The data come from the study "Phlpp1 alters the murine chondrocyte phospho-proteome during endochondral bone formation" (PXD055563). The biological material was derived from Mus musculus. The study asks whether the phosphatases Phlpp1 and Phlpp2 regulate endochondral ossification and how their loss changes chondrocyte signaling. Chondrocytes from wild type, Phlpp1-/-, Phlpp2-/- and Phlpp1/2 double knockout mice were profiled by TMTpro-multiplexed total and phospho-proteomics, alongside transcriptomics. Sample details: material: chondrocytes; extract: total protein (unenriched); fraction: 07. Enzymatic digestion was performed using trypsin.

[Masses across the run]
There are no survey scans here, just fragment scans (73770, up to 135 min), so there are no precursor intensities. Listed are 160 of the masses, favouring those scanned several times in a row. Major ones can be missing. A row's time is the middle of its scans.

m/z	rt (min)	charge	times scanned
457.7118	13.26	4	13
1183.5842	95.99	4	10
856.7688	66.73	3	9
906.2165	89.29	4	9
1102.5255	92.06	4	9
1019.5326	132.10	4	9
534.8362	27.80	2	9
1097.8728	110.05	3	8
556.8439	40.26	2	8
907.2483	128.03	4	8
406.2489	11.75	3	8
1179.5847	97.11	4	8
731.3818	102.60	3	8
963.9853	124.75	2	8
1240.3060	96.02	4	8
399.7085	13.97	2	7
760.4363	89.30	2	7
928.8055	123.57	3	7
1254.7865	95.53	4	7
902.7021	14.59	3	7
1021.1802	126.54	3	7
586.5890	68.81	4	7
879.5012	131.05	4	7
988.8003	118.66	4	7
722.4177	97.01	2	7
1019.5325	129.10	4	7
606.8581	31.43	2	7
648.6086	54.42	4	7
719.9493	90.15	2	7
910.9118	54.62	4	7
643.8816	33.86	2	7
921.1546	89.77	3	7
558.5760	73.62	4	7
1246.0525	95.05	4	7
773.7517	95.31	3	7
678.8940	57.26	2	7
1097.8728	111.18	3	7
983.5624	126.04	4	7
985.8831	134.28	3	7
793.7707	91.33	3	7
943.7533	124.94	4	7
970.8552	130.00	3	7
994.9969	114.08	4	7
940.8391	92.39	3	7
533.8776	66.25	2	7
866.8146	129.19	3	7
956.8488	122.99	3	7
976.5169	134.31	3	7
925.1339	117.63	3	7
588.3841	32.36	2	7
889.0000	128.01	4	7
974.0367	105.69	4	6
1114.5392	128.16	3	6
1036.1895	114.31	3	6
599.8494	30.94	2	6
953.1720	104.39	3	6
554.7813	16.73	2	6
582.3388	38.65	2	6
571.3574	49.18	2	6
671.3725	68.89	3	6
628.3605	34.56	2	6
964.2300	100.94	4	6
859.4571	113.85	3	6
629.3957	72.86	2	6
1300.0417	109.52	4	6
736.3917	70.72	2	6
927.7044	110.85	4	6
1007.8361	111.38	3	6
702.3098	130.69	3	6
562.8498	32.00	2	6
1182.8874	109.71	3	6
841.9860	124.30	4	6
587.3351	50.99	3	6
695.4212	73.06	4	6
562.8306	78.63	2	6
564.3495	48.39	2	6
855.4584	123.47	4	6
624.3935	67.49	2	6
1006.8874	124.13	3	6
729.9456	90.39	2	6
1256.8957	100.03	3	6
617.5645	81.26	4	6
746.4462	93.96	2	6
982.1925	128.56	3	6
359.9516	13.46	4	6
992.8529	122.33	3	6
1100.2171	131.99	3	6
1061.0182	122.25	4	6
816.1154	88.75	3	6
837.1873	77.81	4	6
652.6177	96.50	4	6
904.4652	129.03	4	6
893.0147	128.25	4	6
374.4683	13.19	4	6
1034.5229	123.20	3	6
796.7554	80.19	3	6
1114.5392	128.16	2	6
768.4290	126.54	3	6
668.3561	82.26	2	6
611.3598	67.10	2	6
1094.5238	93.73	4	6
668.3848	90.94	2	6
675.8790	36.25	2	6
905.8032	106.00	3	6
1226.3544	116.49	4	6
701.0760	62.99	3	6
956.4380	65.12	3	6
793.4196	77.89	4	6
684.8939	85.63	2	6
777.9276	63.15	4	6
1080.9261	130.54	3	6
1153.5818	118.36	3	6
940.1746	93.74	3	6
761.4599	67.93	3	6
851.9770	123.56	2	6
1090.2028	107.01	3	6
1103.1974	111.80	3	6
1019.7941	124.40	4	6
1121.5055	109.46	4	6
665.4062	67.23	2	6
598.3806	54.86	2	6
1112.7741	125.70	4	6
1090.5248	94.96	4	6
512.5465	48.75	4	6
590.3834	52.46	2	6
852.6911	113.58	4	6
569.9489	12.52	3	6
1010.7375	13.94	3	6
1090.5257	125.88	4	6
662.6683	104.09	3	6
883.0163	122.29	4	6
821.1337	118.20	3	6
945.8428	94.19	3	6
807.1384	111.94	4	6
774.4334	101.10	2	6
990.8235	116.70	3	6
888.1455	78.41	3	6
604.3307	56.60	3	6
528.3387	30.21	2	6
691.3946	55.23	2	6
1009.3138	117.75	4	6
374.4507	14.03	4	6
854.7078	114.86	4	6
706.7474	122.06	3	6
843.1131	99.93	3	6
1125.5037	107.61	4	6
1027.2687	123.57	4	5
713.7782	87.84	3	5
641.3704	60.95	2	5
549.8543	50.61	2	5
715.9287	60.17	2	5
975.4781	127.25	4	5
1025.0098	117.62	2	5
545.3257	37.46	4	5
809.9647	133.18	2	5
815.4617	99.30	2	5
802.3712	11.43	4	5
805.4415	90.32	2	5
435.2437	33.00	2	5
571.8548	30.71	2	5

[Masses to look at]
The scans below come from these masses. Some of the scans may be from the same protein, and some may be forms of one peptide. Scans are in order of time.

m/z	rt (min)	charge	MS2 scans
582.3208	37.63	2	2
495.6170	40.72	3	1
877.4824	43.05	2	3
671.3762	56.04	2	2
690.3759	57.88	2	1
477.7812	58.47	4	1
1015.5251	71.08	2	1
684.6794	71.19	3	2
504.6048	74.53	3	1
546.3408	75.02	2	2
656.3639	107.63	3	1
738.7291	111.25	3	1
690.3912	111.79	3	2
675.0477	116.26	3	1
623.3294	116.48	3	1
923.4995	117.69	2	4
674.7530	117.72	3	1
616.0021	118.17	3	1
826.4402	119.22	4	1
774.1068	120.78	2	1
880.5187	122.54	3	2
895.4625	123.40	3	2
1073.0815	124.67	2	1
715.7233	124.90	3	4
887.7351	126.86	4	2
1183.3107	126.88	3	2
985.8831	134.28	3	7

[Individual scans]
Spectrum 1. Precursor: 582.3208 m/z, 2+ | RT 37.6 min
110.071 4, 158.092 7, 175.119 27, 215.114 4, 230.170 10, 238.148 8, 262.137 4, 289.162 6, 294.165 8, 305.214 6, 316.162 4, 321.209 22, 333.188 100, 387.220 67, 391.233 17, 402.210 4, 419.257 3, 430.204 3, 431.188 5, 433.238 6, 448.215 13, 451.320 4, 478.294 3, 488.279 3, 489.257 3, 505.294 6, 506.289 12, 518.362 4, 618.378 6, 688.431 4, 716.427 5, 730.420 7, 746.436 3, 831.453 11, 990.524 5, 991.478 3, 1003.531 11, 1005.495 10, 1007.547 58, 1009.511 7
Peak annotations:
158.092,y1-17
175.119,y1
215.114,y2-17
305.214,cleaved tag
316.162,y3-17
333.188,y3
419.257,b2
430.204,y4-18
431.188,y4-17
448.215,y4
478.294,a3
488.279,b3-18
506.289,b3
688.431,a5
716.427,b5
831.453,b6
Ranked matches:
1) [TMTpro]-GGSPLN[Deamidated]TGR - very high, 99%
From: Collagen alpha-3(VI) chain (Col6a3, E9PWQ3)

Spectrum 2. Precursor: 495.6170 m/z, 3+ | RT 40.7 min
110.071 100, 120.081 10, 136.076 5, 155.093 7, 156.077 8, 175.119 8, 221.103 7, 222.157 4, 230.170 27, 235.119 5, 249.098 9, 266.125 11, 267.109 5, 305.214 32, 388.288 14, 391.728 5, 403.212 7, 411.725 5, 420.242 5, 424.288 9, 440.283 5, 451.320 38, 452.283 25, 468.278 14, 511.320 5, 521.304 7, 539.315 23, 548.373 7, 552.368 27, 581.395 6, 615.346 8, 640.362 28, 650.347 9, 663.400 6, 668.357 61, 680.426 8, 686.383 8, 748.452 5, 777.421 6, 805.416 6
Peak annotations:
110.071,immonium H
120.081,immonium F
249.098,internal EH-18
266.125,internal HQ
267.109,internal EH
305.214,cleaved tag
403.212,b4^2
424.288,a1
451.320,y1
452.283,b1
511.320,a2
521.304,b2-18
539.315,b2
552.368,y2
640.362,a3
650.347,b3-18
663.400,y3-17
668.357,b3
680.426,y3
777.421,a4
805.416,b4
Ranked matches:
1) [TMTpro]-FSEHQTK[TMTpro] - very high, 99%
From: Collagen alpha-3(VI) chain (Col6a3, E9PWQ3)

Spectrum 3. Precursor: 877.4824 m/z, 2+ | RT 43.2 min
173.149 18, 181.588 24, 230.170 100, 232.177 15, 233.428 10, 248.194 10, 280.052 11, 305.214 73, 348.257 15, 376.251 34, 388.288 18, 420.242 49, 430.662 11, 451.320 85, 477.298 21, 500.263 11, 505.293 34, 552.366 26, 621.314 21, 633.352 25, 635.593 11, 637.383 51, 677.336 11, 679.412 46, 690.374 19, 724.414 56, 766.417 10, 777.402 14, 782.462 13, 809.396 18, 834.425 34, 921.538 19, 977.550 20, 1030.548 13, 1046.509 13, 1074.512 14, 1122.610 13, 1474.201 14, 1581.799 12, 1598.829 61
Peak annotations:
305.214,cleaved tag
348.257,a1
376.251,b1
451.320,y1
477.298,a2
505.293,b2
633.352,b3
637.383,y3
690.374,b4
724.414,y4
777.402,b5
834.425,b6
977.550,y7
1030.548,b8
Ranked matches:
1) [TMTpro]-AEQGSGPVSGEK[TMTpro] - very high, 99%
From: Collagen alpha-3(VI) chain (Col6a3, E9PWQ3)

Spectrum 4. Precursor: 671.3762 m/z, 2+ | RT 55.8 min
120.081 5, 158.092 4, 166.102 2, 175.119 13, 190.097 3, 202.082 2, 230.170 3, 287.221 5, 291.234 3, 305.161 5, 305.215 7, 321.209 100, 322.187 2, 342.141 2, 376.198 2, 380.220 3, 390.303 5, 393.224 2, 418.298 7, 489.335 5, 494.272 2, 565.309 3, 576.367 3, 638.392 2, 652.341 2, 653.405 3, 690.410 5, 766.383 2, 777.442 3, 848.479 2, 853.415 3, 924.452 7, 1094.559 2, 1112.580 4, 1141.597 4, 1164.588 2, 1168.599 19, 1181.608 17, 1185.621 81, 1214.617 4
Peak annotations:
120.081,immonium F
158.092,y1-17
175.119,y1
305.161,y2-17
305.215,cleaved tag
322.187,y2
376.198,y3-17
390.303,a1
393.224,y3
418.298,b1
489.335,b2
494.272,y4
565.309,y5
576.367,b3
652.341,y6
690.410,b4
766.383,y7
777.442,b5
848.479,b6
853.415,y8
924.452,y9
Ranked matches:
1) [TMTpro]-IASNSATAFR - very high, 99%
From: Collagen alpha-3(VI) chain (Col6a3, E9PWQ3)

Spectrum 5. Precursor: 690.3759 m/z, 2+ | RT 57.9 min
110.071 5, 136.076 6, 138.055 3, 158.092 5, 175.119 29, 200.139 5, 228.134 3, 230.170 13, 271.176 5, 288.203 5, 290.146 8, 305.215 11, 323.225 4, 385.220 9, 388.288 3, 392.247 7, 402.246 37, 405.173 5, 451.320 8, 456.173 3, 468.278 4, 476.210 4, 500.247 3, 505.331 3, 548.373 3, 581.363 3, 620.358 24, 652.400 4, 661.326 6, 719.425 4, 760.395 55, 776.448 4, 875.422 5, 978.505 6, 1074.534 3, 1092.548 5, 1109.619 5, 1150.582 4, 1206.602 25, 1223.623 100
Peak annotations:
158.092,y1-17
175.119,y1
200.139,internal NI-28
228.134,internal NI
271.176,y2-17
288.203,y2
305.215,cleaved tag
385.220,y3-17
392.247,b1
402.246,y3
500.247,y4-17
505.331,b2
620.358,b3
661.326,y6
719.425,b4
760.395,y7
776.448,b5
875.422,y8
978.505,b7
1074.534,b8-18
1092.548,b8
Ranked matches:
1) [TMTpro]-SLDVGSDNIR - very high, 99%
From: Collagen alpha-3(VI) chain (Col6a3, E9PWQ3)

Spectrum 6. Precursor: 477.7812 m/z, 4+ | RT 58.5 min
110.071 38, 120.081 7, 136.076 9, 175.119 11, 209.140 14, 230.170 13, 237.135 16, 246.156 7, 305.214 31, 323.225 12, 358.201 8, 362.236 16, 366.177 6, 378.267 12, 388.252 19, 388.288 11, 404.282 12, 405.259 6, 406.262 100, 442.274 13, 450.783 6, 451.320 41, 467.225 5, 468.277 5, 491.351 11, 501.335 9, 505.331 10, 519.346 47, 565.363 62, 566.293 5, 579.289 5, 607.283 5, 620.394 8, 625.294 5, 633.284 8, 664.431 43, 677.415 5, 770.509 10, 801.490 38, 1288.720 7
Peak annotations:
110.071,immonium H
209.140,internal VH-28
237.135,internal VH
305.214,cleaved tag
366.177,internal EVH
378.267,a1
406.262,b1
442.274,y5-17^2
450.783,y5^2
451.320,y1
467.225,internal TEVH
491.351,a2
501.335,b2-18
519.346,b2
565.363,y2
620.394,b3
664.431,y3
677.415,b4
801.490,y4
1288.720,y9
Ranked matches:
1) [TMTpro]-TLTGTTEVHVNK[TMTpro] - very high, 99%
From: Collagen alpha-3(VI) chain (Col6a3, E9PWQ3)

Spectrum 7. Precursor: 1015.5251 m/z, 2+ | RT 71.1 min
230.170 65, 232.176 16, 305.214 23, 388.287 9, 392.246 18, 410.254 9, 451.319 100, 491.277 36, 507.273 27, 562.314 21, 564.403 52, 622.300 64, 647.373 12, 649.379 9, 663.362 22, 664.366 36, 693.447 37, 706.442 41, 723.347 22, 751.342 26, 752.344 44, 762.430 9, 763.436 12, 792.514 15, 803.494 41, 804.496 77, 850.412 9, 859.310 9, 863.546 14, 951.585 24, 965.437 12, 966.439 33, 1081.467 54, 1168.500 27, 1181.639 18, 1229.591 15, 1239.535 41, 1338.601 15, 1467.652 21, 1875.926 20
Peak annotations:
305.214,cleaved tag
392.246,b1
451.319,y1
507.273,b2
564.403,y2
622.300,b3
693.447,y3
723.347,a4
751.342,b4
792.514,y4
850.412,b5
863.546,y5
965.437,b6
Ranked matches:
1) [TMTpro]-SDDEVDDSAVELK[TMTpro] - very high, 99%
From: Collagen alpha-3(VI) chain (Col6a3, E9PWQ3)

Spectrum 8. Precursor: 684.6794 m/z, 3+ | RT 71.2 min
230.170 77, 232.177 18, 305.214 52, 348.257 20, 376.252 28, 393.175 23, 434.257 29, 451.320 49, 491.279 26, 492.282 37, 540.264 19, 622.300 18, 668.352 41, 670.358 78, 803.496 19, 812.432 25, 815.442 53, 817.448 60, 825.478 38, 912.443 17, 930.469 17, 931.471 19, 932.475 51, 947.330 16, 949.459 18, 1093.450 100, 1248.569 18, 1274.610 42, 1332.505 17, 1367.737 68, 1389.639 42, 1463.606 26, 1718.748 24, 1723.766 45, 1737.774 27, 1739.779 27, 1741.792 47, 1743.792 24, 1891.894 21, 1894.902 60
Peak annotations: none made
Ranked matches: unknown

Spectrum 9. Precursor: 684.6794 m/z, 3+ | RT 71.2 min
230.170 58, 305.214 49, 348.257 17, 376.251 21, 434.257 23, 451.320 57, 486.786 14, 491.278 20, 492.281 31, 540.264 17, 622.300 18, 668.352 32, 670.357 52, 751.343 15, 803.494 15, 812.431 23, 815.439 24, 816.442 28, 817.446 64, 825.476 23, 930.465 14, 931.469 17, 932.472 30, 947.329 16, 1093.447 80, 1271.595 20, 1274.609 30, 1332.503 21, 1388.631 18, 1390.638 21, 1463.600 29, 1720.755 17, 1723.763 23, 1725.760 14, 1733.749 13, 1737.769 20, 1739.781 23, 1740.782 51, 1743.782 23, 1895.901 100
Peak annotations:
305.214,cleaved tag
451.320,y1
622.300,b3
751.343,b4
Ranked matches:
1) [TMTpro]-SDDEVDDSAVELK[TMTpro] plus a sodium ion in place of a proton (+21.982 Da), site not determined - low, 40%
2) anything else - low, 60%
From: Collagen alpha-3(VI) chain (Col6a3, E9PWQ3), if the peptide is right

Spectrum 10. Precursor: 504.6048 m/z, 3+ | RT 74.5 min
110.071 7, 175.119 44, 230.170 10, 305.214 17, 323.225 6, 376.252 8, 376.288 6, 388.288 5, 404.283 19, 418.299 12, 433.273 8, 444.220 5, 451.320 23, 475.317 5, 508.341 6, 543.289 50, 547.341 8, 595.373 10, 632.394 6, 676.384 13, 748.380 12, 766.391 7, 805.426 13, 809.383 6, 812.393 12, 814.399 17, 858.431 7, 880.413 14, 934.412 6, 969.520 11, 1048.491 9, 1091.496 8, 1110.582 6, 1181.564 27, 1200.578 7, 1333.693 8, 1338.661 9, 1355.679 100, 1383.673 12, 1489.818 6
Peak annotations:
175.119,y1
305.214,cleaved tag
376.288,a1
404.283,b1
444.220,y4
543.289,y5
632.394,b3
880.413,y8
969.520,b6
1091.496,y10-17
Ranked matches:
1) [TMTpro]-VVESLDVGPDR and a sodium ion in place of a proton (+21.982 Da), position not fixed by the fragments - high, 90%
From: Collagen alpha-3(VI) chain (Col6a3, E9PWQ3)

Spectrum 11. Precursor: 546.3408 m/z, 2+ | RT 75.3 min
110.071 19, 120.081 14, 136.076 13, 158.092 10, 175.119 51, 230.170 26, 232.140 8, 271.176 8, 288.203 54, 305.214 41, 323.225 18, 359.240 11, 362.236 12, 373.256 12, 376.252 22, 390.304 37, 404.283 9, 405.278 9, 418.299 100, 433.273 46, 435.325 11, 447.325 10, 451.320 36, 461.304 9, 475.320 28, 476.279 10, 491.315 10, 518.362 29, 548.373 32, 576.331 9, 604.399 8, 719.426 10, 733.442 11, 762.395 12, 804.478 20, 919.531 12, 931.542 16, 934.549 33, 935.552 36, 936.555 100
Peak annotations:
158.092,y1-17
175.119,y1
271.176,y2-17
288.203,y2
305.214,cleaved tag
359.240,y3
491.315,b2
604.399,b3
733.442,b4
804.478,b5
Ranked matches:
1) [TMTpro]-SVLEAIR - low, 55%
2) [TMTpro]-SVLEALR - low, 40%
From: Collagen alpha-3(VI) chain (Col6a3, E9PWQ3) (or a close relative)

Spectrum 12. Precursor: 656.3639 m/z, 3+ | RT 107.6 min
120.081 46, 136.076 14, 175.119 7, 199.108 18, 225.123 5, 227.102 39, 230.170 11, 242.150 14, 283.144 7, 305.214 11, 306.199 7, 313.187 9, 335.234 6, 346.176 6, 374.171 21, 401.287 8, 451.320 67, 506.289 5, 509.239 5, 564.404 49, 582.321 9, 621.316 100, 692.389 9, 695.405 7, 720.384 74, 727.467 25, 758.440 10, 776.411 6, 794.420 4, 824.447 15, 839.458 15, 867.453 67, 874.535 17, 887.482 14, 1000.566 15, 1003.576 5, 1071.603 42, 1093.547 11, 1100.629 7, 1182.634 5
Peak annotations:
120.081,immonium F
136.076,immonium Y
199.108,internal PE-28
227.102,internal PE
305.214,cleaved tag
374.171,internal FPE
451.320,y1
506.289,b2
564.404,y2
621.316,b3
692.389,a4
720.384,b4
727.467,y3
839.458,a5
867.453,b5
874.535,y4
1003.576,y5
1093.547,b7
1100.629,y6
Ranked matches:
1) [TMTpro]-SNDVFPEFYLK[TMTpro] - very high, 99%
From: Collagen alpha-3(VI) chain (Col6a3, E9PWQ3)

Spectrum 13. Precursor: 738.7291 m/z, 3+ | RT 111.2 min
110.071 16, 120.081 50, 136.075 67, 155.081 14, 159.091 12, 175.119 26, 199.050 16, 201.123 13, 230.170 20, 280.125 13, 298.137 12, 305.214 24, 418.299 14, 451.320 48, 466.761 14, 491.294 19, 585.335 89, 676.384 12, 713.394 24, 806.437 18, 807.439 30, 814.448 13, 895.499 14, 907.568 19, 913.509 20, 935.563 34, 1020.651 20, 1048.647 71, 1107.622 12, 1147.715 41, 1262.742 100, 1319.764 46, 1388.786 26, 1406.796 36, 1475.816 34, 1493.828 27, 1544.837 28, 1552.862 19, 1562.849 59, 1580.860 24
Peak annotations:
120.081,immonium F
155.081,internal GP
201.123,internal SL
280.125,y2
305.214,cleaved tag
907.568,a5
935.563,b5
1020.651,a6
1048.647,b6
1147.715,b7
1262.742,b8
1319.764,b9
1388.786,b10-18
1406.796,b10
1475.816,b11-18
1493.828,b11
1552.862,a12
1562.849,b12-18
1580.860,b12
Ranked matches:
1) [TMTpro]-RDIVFLVDGSSSLGPSNF - very high, 99%
From: Collagen alpha-3(VI) chain (Col6a3, E9PWQ3)

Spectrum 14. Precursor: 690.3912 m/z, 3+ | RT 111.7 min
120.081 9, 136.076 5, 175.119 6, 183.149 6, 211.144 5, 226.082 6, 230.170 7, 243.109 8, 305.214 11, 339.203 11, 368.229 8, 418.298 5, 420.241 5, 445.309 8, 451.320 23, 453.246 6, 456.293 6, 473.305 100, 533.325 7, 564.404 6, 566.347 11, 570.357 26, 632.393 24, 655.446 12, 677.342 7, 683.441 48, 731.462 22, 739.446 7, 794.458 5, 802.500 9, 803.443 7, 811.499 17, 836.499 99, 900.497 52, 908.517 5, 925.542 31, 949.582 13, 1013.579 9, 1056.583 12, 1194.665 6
Peak annotations:
175.119,y1
183.149,internal PL-28
211.144,internal PL
243.109,internal QN
305.214,cleaved tag
339.203,internal PLQ
368.229,y3-17
445.309,a2
453.246,internal PLQN
456.293,y4
473.305,b2
570.357,b3
655.446,a4
683.441,b4
739.446,y7-64
803.443,y7
811.499,b5
836.499,y8-64
900.497,y8
908.517,b6-17
925.542,b6
949.582,y9-64
1013.579,y9
1056.583,b7
1194.665,y11-64
Ranked matches:
1) [TMTpro]-PAPLQNMLPSLM[Oxidation]APLR - very high, 98%
From: Collagen alpha-3(VI) chain (Col6a3, E9PWQ3)

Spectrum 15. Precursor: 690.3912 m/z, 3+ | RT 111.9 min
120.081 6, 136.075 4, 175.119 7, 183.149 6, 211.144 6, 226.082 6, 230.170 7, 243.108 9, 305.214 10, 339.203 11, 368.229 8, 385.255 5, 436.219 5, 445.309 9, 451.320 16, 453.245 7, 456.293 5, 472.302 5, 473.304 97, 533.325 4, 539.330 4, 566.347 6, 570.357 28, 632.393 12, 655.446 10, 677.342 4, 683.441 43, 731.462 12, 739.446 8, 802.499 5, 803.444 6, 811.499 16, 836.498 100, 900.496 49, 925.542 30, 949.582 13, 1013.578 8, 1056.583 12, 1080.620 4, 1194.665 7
Same precursor as scan 14 and at about the same time. The peaks in common include that scan's b5, b6, b7, y1, y4, y7, y8 and y9.
Peak annotations:
175.119,y1
183.149,internal PL-28
211.144,internal PL
243.108,internal QN
305.214,cleaved tag
339.203,internal PLQ
368.229,y3-17
385.255,y3
445.309,a2
453.245,internal PLQN
456.293,y4
473.304,b2
539.330,y5-64
570.357,b3
655.446,a4
683.441,b4
739.446,y7-64
803.444,y7
811.499,b5
836.498,y8-64
900.496,y8
925.542,b6
949.582,y9-64
1013.578,y9
1056.583,b7
1080.620,y10-64
1194.665,y11-64
Ranked matches:
1) [TMTpro]-PAPLQNMLPSLM[Oxidation]APLR - very high, 98%
From: Collagen alpha-3(VI) chain (Col6a3, E9PWQ3)

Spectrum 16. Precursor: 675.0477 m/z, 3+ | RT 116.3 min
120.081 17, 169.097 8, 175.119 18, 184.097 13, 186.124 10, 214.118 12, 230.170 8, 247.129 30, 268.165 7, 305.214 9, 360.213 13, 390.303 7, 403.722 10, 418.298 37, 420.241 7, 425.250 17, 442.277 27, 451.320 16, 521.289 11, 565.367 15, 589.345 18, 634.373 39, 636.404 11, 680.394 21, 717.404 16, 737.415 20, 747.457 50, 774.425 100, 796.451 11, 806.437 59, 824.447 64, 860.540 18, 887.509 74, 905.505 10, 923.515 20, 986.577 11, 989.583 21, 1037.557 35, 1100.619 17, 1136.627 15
Peak annotations:
120.081,immonium F
169.097,internal PA
175.119,y1
186.124,internal VN-28
214.118,internal VN
268.165,internal PAV
305.214,cleaved tag
390.303,a1
418.298,b1
425.250,y4-17
442.277,y4
565.367,b2
589.345,y5
680.394,b3
717.404,y6
737.415,b4
774.425,y7
796.451,a5
806.437,b5-18
824.447,b5
887.509,y8
905.505,b6-18
923.515,b6
986.577,y9
1037.557,b7
1100.619,y10
1136.627,b8
Ranked matches:
1) [TMTpro]-LFDGSVNVLGQFPAVR - very high, 99%
From: Collagen alpha-3(VI) chain (Col6a3, E9PWQ3)

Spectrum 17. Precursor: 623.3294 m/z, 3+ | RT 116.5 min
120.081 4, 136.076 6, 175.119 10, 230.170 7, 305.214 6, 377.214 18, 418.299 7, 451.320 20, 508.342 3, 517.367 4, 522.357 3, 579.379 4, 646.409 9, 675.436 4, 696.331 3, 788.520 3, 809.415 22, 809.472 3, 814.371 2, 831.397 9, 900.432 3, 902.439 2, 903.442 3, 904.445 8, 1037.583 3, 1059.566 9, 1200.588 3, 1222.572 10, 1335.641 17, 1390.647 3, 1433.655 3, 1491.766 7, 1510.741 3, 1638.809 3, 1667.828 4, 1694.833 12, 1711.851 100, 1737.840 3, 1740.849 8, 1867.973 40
Peak annotations:
120.081,immonium F
136.076,immonium Y
175.119,y1
305.214,cleaved tag
377.214,y3
418.299,b1
517.367,b2
646.409,b3
696.331,y6
809.415,y7
809.472,b4
1059.566,b6
1222.572,y10
1433.655,y12-17
1491.766,b10
1867.973,prec
Ranked matches:
1) [TMTpro]-IVEYLDIGFDTTR plus a sodium ion in place of a proton (+21.982 Da), site not determined - high, 90%
From: Collagen alpha-3(VI) chain (Col6a3, E9PWQ3)

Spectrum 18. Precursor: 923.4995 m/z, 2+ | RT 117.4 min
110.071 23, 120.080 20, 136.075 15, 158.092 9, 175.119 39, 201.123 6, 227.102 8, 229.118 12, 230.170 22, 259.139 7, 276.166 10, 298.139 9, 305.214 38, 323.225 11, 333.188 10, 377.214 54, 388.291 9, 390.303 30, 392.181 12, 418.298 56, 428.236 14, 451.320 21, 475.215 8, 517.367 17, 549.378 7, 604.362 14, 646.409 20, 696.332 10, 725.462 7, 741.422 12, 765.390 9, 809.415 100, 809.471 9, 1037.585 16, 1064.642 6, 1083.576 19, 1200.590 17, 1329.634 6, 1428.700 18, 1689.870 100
Compared with scan 17, this peptide measures about 21.98 Da lighter. The peaks in common include scan 17's b1, b2, b3, b4, y1, y3, y6 and y7. Moved by the same mass: that scan's b6 to 1037.585, y10 to 1200.590.
Peak annotations:
120.080,immonium F
136.075,immonium Y
158.092,y1-17
175.119,y1
201.123,internal VE-28
229.118,internal VE
259.139,y2-17
276.166,y2
305.214,cleaved tag
377.214,y3
390.303,a1
392.181,internal VEY
418.298,b1
475.215,y4-17
517.367,b2
646.409,b3
696.332,y6
809.415,y7
809.471,b4
1037.585,b6
1200.590,y10
1329.634,y11
1428.700,y12
Ranked matches:
1) [TMTpro]-IVEYLDIGFDTTR - very high, 99%
From: Collagen alpha-3(VI) chain (Col6a3, E9PWQ3)

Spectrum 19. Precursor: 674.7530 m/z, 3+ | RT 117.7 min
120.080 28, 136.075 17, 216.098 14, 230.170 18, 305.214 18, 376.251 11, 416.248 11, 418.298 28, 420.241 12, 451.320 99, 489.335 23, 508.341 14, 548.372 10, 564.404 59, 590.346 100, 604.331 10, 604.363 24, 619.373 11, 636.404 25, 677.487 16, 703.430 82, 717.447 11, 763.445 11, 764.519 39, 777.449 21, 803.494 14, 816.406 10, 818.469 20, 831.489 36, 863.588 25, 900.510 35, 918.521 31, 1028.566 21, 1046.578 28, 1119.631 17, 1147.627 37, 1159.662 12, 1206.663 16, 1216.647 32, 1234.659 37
Peak annotations:
216.098,internal QS
305.214,cleaved tag
418.298,b1
451.320,y1
564.404,y2
590.346,b3
677.487,y3
703.430,b4
764.519,y4
803.494,a5
831.489,b5
863.588,y5
900.510,b6-18
918.521,b6
1028.566,b7-18
1046.578,b7
1159.662,b8
Ranked matches:
1) [TMTpro]-IGDLQSQIVSLLK[TMTpro] - very high, 99%
From: Collagen alpha-3(VI) chain (Col6a3, E9PWQ3)

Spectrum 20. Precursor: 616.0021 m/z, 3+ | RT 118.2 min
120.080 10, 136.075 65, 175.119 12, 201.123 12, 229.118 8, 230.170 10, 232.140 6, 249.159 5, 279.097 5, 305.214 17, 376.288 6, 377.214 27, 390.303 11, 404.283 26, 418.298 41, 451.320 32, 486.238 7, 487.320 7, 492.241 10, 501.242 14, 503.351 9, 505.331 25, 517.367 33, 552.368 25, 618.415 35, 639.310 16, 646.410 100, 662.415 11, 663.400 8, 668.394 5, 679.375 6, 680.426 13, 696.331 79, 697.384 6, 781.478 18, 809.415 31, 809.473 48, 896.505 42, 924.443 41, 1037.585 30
The same neutral mass as scan 18, in a different charge state. Recurring here: that scan's b2, b3, b4, b6, y1, y3, y6 and y7.
Peak annotations:
120.080,immonium F
136.075,immonium Y
175.119,y1
201.123,internal VE-28
229.118,internal VE
305.214,cleaved tag
377.214,y3
390.303,a1
418.298,b1
492.241,y4
517.367,b2
618.415,a3
639.310,y5
646.410,b3
696.331,y6
781.478,a4
809.415,y7
809.473,b4
924.443,y8
1037.585,b6
Ranked matches:
1) [TMTpro]-IVEYLDIGFDTTR - very high, 99%
From: Collagen alpha-3(VI) chain (Col6a3, E9PWQ3)

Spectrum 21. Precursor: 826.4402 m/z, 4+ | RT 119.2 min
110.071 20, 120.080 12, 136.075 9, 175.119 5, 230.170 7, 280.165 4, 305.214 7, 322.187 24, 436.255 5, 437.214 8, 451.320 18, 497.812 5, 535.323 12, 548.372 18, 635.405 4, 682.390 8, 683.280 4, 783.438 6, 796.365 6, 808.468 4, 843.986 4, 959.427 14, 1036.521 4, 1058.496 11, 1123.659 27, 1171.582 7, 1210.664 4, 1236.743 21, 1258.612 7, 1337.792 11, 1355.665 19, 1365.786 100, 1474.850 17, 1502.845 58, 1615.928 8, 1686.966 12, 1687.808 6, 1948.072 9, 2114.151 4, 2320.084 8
Peak annotations:
110.071,immonium H
120.080,immonium F
136.075,immonium Y
175.119,y1
305.214,cleaved tag
322.187,y2
437.214,y3
497.812,b4^2
683.280,y5
796.365,y6
808.468,b9^2
843.986,b10^2
959.427,y7
1058.496,y8
1123.659,b5
1171.582,y9
1236.743,b6
1258.612,y10
1337.792,a7
1355.665,y11
1365.786,b7
1474.850,a8
1502.845,b8
1615.928,b9
1686.966,b10
1687.808,y14
1948.072,b12
2114.151,b14-18
Ranked matches:
1) [TMTpro]-ADK[TMTpro]AELEHIAFNPSLVYLMDDFR - very high, 99%
From: Collagen alpha-3(VI) chain (Col6a3, E9PWQ3)

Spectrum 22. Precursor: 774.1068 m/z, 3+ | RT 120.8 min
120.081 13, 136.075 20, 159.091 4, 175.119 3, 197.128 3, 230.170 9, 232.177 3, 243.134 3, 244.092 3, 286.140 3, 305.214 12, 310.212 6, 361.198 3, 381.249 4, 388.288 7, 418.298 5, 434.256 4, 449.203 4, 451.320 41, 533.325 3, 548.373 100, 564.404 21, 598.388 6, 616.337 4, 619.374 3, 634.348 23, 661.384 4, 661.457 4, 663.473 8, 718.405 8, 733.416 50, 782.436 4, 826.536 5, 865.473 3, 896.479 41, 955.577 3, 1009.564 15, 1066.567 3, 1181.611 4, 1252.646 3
Peak annotations:
136.075,immonium Y
243.134,internal LE
244.092,internal GN[Deamidated]A
286.140,internal IGN[Deamidated]
305.214,cleaved tag
449.203,internal YIGN[Deamidated]
451.320,y1
564.404,y2
616.337,b4-18
634.348,b4
663.473,y3
733.416,b5
826.536,y4
896.479,b6
955.577,y5
1009.564,b7
1181.611,b9
1252.646,b10
Ranked matches:
1) [TMTpro]-GGSQVYIGN[Deamidated]ALEYVLK[TMTpro] - very high, 98%
From: Collagen alpha-3(VI) chain (Col6a3, E9PWQ3)

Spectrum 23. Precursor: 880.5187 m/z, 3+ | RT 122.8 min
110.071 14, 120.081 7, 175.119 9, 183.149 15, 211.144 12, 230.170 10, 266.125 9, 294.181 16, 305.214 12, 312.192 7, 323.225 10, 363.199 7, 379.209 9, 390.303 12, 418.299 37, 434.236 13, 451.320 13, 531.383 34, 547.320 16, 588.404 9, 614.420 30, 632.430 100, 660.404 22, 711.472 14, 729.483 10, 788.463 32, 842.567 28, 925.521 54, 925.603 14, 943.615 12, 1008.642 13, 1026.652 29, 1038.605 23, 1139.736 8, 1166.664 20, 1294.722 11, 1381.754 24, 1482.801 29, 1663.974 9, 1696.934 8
Peak annotations:
110.071,immonium H
175.119,y1
183.149,internal PI-28
211.144,internal PI
266.125,internal HQ
294.181,internal LTP-18
305.214,cleaved tag
312.192,internal LTP
363.199,y3
379.209,internal QIH
390.303,a1
418.299,b1
434.236,y4
531.383,b2
547.320,y5
614.420,b3-18
632.430,b3
660.404,y6
711.472,b4-18
729.483,b4
788.463,y7
842.567,b5
925.521,y8
925.603,b6-18
943.615,b6
1026.652,b7-18
1038.605,y9
1139.736,b8-18
1166.664,y10
1294.722,y11
1381.754,y12
1482.801,y13
1696.934,y15
Ranked matches:
1) [TMTpro]-LLTPITTLTSQQIHQILASTR - very high, 99%
From: Collagen alpha-3(VI) chain (Col6a3, E9PWQ3)

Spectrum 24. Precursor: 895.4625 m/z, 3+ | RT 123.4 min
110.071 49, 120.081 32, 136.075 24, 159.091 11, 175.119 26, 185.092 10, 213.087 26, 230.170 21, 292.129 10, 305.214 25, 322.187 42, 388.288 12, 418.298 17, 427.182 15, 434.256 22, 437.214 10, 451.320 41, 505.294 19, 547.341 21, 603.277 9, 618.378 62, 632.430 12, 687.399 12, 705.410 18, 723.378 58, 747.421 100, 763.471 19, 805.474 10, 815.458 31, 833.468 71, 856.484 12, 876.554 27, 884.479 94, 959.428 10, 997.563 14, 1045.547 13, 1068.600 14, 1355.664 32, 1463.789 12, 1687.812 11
Against scan 21, the neutral mass is about 618.37 Da lighter. The peaks in common include scan 21's y1, y2, y3, y7, y11 and y14. Moved by the same mass: that scan's b5 to 505.294 (b2 here), b6 to 618.378 (b3 here), b7 to 747.421 (b4 here), b8 to 884.479 (b5 here), b9 to 997.563 (b6 here).
Peak annotations:
110.071,immonium H
120.081,immonium F
136.075,immonium Y
175.119,y1
185.092,internal PS
305.214,cleaved tag
322.187,y2
437.214,y3
505.294,b2
618.378,b3
747.421,b4
856.484,a5
884.479,b5
959.428,y7
997.563,b6
1068.600,b7
1355.664,y11
1687.812,y14
Ranked matches:
1) [TMTpro]-AELEHIAFNPSLVYLMDDFR - very high, 98%
From: Collagen alpha-3(VI) chain (Col6a3, E9PWQ3)

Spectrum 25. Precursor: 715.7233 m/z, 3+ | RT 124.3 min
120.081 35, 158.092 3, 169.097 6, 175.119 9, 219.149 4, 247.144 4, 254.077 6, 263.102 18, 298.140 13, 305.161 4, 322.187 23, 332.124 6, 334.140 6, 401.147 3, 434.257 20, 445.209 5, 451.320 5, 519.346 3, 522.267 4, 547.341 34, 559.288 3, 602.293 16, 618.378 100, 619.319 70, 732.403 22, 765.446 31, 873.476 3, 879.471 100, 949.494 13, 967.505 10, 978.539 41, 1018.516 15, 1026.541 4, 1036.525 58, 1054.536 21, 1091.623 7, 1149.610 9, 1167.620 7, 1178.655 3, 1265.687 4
Peak annotations:
120.081,immonium F
158.092,y1-17
169.097,internal PA
175.119,y1
219.149,internal VF-28
247.144,internal VF
263.102,internal FD
298.140,internal PAE
305.161,y2-17
322.187,y2
334.140,internal AFD
434.257,b1
445.209,internal PAEF
519.346,a2
522.267,y4
547.341,b2
602.293,y5-17
618.378,b3
619.319,y5
732.403,y6
765.446,b4
879.471,y7
949.494,b6-18
967.505,b6
978.539,y8
1026.541,a7
1036.525,b7-18
1054.536,b7
1091.623,y9
1149.610,b8-18
1167.620,b8
1178.655,y10
1265.687,y11
Ranked matches:
1) [TMTpro]-EIAFDSSLVFIPAEFR - very high, 99%
From: Collagen alpha-3(VI) chain (Col6a3, E9PWQ3)

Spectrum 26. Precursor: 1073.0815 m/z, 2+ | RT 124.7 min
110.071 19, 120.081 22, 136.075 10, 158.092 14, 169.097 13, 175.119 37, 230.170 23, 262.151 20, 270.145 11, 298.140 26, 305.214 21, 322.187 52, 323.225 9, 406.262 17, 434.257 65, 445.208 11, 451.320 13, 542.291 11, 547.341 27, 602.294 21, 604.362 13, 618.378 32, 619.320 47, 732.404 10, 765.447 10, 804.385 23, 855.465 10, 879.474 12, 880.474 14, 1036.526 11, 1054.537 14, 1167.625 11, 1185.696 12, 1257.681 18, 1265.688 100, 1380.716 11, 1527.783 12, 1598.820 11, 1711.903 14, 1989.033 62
The same neutral mass as scan 25, at another charge and at about the same time. Recurring here: that scan's b7, b8, y1, y2, y5, y6, y7 and y11.
Peak annotations:
120.081,immonium F
158.092,y1-17
169.097,internal PA
175.119,y1
298.140,internal PAE
305.214,cleaved tag
322.187,y2
406.262,a1
434.257,b1
445.208,internal PAEF
547.341,b2
602.294,y5-17
618.378,b3
619.320,y5
732.404,y6
765.447,b4
879.474,y7
880.474,b5
1036.526,b7-18
1054.537,b7
1167.625,b8
1265.688,y11
1380.716,y12
1527.783,y13
1598.820,y14
1711.903,y15
Ranked matches:
1) [TMTpro]-EIAFDSSLVFIPAEFR - very high, 99%
From: Collagen alpha-3(VI) chain (Col6a3, E9PWQ3)

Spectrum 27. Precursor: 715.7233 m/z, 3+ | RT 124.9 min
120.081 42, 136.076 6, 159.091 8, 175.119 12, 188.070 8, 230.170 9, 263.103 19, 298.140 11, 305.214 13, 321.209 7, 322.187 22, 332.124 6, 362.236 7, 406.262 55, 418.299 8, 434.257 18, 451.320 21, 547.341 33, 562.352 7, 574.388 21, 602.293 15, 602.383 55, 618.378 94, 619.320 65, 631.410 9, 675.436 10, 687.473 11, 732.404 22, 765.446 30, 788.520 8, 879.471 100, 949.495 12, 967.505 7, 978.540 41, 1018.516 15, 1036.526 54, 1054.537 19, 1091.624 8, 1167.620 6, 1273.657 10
The same precursor as scan 25. Shared peaks include scan 25's b8, y1, y2, y5, y6, y7, y8 and y9.
Peak annotations:
120.081,immonium F
175.119,y1
263.103,internal FD
298.140,internal PAE
305.214,cleaved tag
322.187,y2
406.262,a1
434.257,b1
547.341,b2
602.293,y5-17
618.378,b3
619.320,y5
732.404,y6
765.446,b4
879.471,y7
949.495,b6-18
967.505,b6
978.540,y8
1036.526,b7-18
1054.537,b7
1091.624,y9
1167.620,b8
Ranked matches:
1) [TMTpro]-EIAFDSSLVFIPAEFR - very high, 99%
From: Collagen alpha-3(VI) chain (Col6a3, E9PWQ3)

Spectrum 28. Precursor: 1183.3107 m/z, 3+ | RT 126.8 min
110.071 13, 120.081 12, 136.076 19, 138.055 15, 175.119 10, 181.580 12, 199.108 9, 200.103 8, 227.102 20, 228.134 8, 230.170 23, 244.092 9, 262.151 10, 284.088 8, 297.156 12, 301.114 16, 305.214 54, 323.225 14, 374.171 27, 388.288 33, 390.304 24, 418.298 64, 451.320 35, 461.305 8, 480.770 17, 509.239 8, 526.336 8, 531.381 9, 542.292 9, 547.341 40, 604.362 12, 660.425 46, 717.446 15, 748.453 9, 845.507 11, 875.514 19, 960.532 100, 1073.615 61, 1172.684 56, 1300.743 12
Peak annotations:
120.081,immonium F
136.076,immonium Y
199.108,internal PE-28
200.103,internal AQ
227.102,internal PE
228.134,y2-18
244.092,internal QD
301.114,internal GQD
305.214,cleaved tag
374.171,internal PEF
390.304,a1
418.298,b1
547.341,b2
660.425,b3
717.446,b4
748.453,internal DTVK[TMTpro]
845.507,b5
960.532,b6
1073.615,b7
1172.684,b8
1300.743,b9
Ranked matches:
1) [TMTpro]-LEIGQDLVQVSVAQYADTVK[TMTpro]PEFYLN - high, 90%
From: Collagen alpha-3(VI) chain (Col6a3, E9PWQ3)

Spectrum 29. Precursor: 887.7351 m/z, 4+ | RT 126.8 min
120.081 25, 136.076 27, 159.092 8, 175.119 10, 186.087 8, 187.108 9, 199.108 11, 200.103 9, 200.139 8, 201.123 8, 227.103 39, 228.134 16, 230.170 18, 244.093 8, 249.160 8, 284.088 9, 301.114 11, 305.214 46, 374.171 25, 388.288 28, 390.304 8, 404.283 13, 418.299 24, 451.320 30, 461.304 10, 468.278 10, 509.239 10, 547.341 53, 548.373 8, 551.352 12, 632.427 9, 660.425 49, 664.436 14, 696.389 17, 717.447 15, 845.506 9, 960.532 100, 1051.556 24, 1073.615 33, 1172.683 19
The same neutral mass as scan 28, at another charge and at about the same time. Shared peaks include that scan's b1, b2, b3, b4, b5, b6, b7 and b8.
Peak annotations:
120.081,immonium F
136.076,immonium Y
186.087,internal GQ
187.108,internal VS
199.108,internal PE-28
200.103,internal AQ
201.123,internal TV
227.103,internal PE
228.134,y2-18
244.093,internal QD
301.114,internal GQD
305.214,cleaved tag
374.171,internal PEF
390.304,a1
418.299,b1
547.341,b2
632.427,a3
660.425,b3
717.447,b4
845.506,b5
960.532,b6
1073.615,b7
1172.683,b8
Ranked matches:
1) [TMTpro]-LEIGQDLVQVSVAQYADTVK[TMTpro]PEFYLN - high, 90%
From: Collagen alpha-3(VI) chain (Col6a3, E9PWQ3)

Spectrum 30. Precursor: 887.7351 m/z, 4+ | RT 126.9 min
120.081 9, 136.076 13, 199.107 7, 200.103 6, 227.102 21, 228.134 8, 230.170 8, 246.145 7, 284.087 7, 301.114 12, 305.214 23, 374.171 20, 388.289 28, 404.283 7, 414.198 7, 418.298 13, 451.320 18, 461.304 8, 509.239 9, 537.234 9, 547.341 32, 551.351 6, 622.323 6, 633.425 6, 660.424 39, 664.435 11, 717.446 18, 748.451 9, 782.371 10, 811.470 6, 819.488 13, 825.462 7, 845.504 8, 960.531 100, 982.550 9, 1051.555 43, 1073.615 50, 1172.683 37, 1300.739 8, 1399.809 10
Same precursor as scan 29 and at about the same time. The peaks in common include scan 29's b1, b2, b3, b4, b5, b6, b7 and b8.
Peak annotations:
120.081,immonium F
136.076,immonium Y
199.107,internal PE-28
200.103,internal AQ
227.102,internal PE
228.134,y2-18
246.145,y2
301.114,internal GQD
305.214,cleaved tag
374.171,internal PEF
414.198,internal IGQD
418.298,b1
537.234,internal PEFY
547.341,b2
633.425,internal TVK[TMTpro]
660.424,b3
717.446,b4
748.451,internal DTVK[TMTpro]
782.371,y6
845.504,b5
960.531,b6
1073.615,b7
1172.683,b8
1300.739,b9
1399.809,b10
Ranked matches:
1) [TMTpro]-LEIGQDLVQVSVAQYADTVK[TMTpro]PEFYLN - high, 90%
From: Collagen alpha-3(VI) chain (Col6a3, E9PWQ3)

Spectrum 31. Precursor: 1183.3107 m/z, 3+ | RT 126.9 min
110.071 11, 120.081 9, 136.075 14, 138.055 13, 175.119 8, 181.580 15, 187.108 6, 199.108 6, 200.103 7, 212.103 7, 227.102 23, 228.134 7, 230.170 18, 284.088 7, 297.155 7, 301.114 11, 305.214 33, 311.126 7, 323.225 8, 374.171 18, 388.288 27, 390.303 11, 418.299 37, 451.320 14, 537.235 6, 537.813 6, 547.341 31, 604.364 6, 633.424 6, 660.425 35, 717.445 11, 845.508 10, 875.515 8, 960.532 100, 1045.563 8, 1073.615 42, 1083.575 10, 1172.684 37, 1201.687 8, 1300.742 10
The same precursor as scan 28 and at about the same time. Recurring here: that scan's b2, b3, b4, b5, b6, b7, b8 and b9.
Peak annotations:
120.081,immonium F
136.075,immonium Y
187.108,internal VS
199.108,internal PE-28
200.103,internal AQ
227.102,internal PE
228.134,y2-18
301.114,internal GQD
305.214,cleaved tag
374.171,internal PEF
390.303,a1
418.299,b1
537.235,internal PEFY
547.341,b2
633.424,internal TVK[TMTpro]
660.425,b3
717.445,b4
845.508,b5
960.532,b6
1073.615,b7
1172.684,b8
1300.742,b9
Ranked matches:
1) [TMTpro]-LEIGQDLVQVSVAQYADTVK[TMTpro]PEFYLN - high, 90%
From: Collagen alpha-3(VI) chain (Col6a3, E9PWQ3)

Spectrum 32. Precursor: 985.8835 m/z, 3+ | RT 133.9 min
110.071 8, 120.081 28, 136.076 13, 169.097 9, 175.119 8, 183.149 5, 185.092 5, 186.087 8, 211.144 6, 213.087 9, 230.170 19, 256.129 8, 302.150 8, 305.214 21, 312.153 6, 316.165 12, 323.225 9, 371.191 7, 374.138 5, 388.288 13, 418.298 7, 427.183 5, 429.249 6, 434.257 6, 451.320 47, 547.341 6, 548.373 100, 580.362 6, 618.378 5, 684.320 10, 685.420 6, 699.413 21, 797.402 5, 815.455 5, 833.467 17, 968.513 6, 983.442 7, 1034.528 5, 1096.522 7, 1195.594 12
Peak annotations:
120.081,immonium F
169.097,internal PA
183.149,internal LP-28
185.092,internal PS
186.087,b2
211.144,internal LP
256.129,internal SPA
305.214,cleaved tag
316.165,internal PAF
371.191,internal LEQ
429.249,internal PAFI
451.320,y1
548.373,y2
684.320,internal PSELEQ
983.442,b9
1096.522,b10
1195.594,b11
Ranked matches:
1) NANPSELEQIVLSPAFILAAESLPK[TMTpro] - high, 85%
2) anything else - very low, 15%
From: Collagen alpha-3(VI) chain (Col6a3, E9PWQ3)

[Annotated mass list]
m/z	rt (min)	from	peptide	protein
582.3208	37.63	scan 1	[TMTpro]-GGSPLN[Deamidated]TGR	Col6a3
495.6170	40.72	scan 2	[TMTpro]-FSEHQTK[TMTpro]	Col6a3
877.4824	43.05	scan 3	[TMTpro]-AEQGSGPVSGEK[TMTpro]	Col6a3
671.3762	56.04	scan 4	[TMTpro]-IASNSATAFR	Col6a3
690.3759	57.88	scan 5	[TMTpro]-SLDVGSDNIR	Col6a3
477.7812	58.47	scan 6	[TMTpro]-TLTGTTEVHVNK[TMTpro]	Col6a3
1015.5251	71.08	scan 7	[TMTpro]-SDDEVDDSAVELK[TMTpro]	Col6a3
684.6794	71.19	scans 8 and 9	[TMTpro]-SDDEVDDSAVELK[TMTpro] + a sodium ion in place of a proton (+21.982 Da) (site open) (only a guess)	Col6a3, if the peptide is right
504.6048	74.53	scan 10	[TMTpro]-VVESLDVGPDR + a sodium ion in place of a proton (+21.982 Da) (site open)	Col6a3
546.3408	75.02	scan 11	[TMTpro]-SVLEAIR (I or L uncertain)	Col6a3 (or a close relative)
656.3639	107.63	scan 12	[TMTpro]-SNDVFPEFYLK[TMTpro]	Col6a3
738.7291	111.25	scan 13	[TMTpro]-RDIVFLVDGSSSLGPSNF	Col6a3
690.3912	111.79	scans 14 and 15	[TMTpro]-PAPLQNMLPSLM[Oxidation]APLR	Col6a3
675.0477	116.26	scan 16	[TMTpro]-LFDGSVNVLGQFPAVR	Col6a3
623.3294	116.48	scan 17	[TMTpro]-IVEYLDIGFDTTR, carrying a sodium ion in place of a proton (+21.982 Da) at an undetermined site	Col6a3
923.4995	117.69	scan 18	[TMTpro]-IVEYLDIGFDTTR	Col6a3
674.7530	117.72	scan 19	[TMTpro]-IGDLQSQIVSLLK[TMTpro]	Col6a3
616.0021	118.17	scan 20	[TMTpro]-IVEYLDIGFDTTR	Col6a3
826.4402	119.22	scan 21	[TMTpro]-ADK[TMTpro]AELEHIAFNPSLVYLMDDFR	Col6a3
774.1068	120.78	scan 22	[TMTpro]-GGSQVYIGN[Deamidated]ALEYVLK[TMTpro]	Col6a3
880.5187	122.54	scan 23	[TMTpro]-LLTPITTLTSQQIHQILASTR	Col6a3
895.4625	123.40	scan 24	[TMTpro]-AELEHIAFNPSLVYLMDDFR	Col6a3
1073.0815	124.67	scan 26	[TMTpro]-EIAFDSSLVFIPAEFR	Col6a3
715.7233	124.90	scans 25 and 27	[TMTpro]-EIAFDSSLVFIPAEFR	Col6a3
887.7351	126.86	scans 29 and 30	[TMTpro]-LEIGQDLVQVSVAQYADTVK[TMTpro]PEFYLN	Col6a3
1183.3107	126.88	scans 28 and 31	[TMTpro]-LEIGQDLVQVSVAQYADTVK[TMTpro]PEFYLN	Col6a3
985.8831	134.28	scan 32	NANPSELEQIVLSPAFILAAESLPK[TMTpro]	Col6a3

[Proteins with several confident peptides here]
- Scans 1, 2, 3, 4, 5, 6, 7, 10, 11, 12, 13, 14, 15, 16, 17, 18, 19, 20, 21, 22, 23, 24, 25, 26, 27, 28, 29, 30, 31 and 32: 22 peptides of Collagen alpha-3(VI) chain (Col6a3, E9PWQ3). These scans cover residues 443-460, 474-499, 593-636, 667-676, 780-802, 840-855, 889-895, 976-1025, 1051-1061, 1255-1267, 1303-1318, 1345-1357, 1401-1421, 1478-1488, 1495-1501, 1507-1515 and 1786-1795 of its 3284 residues. 1 of the peptides could also come from a close relative. Scan 9 may belong here too.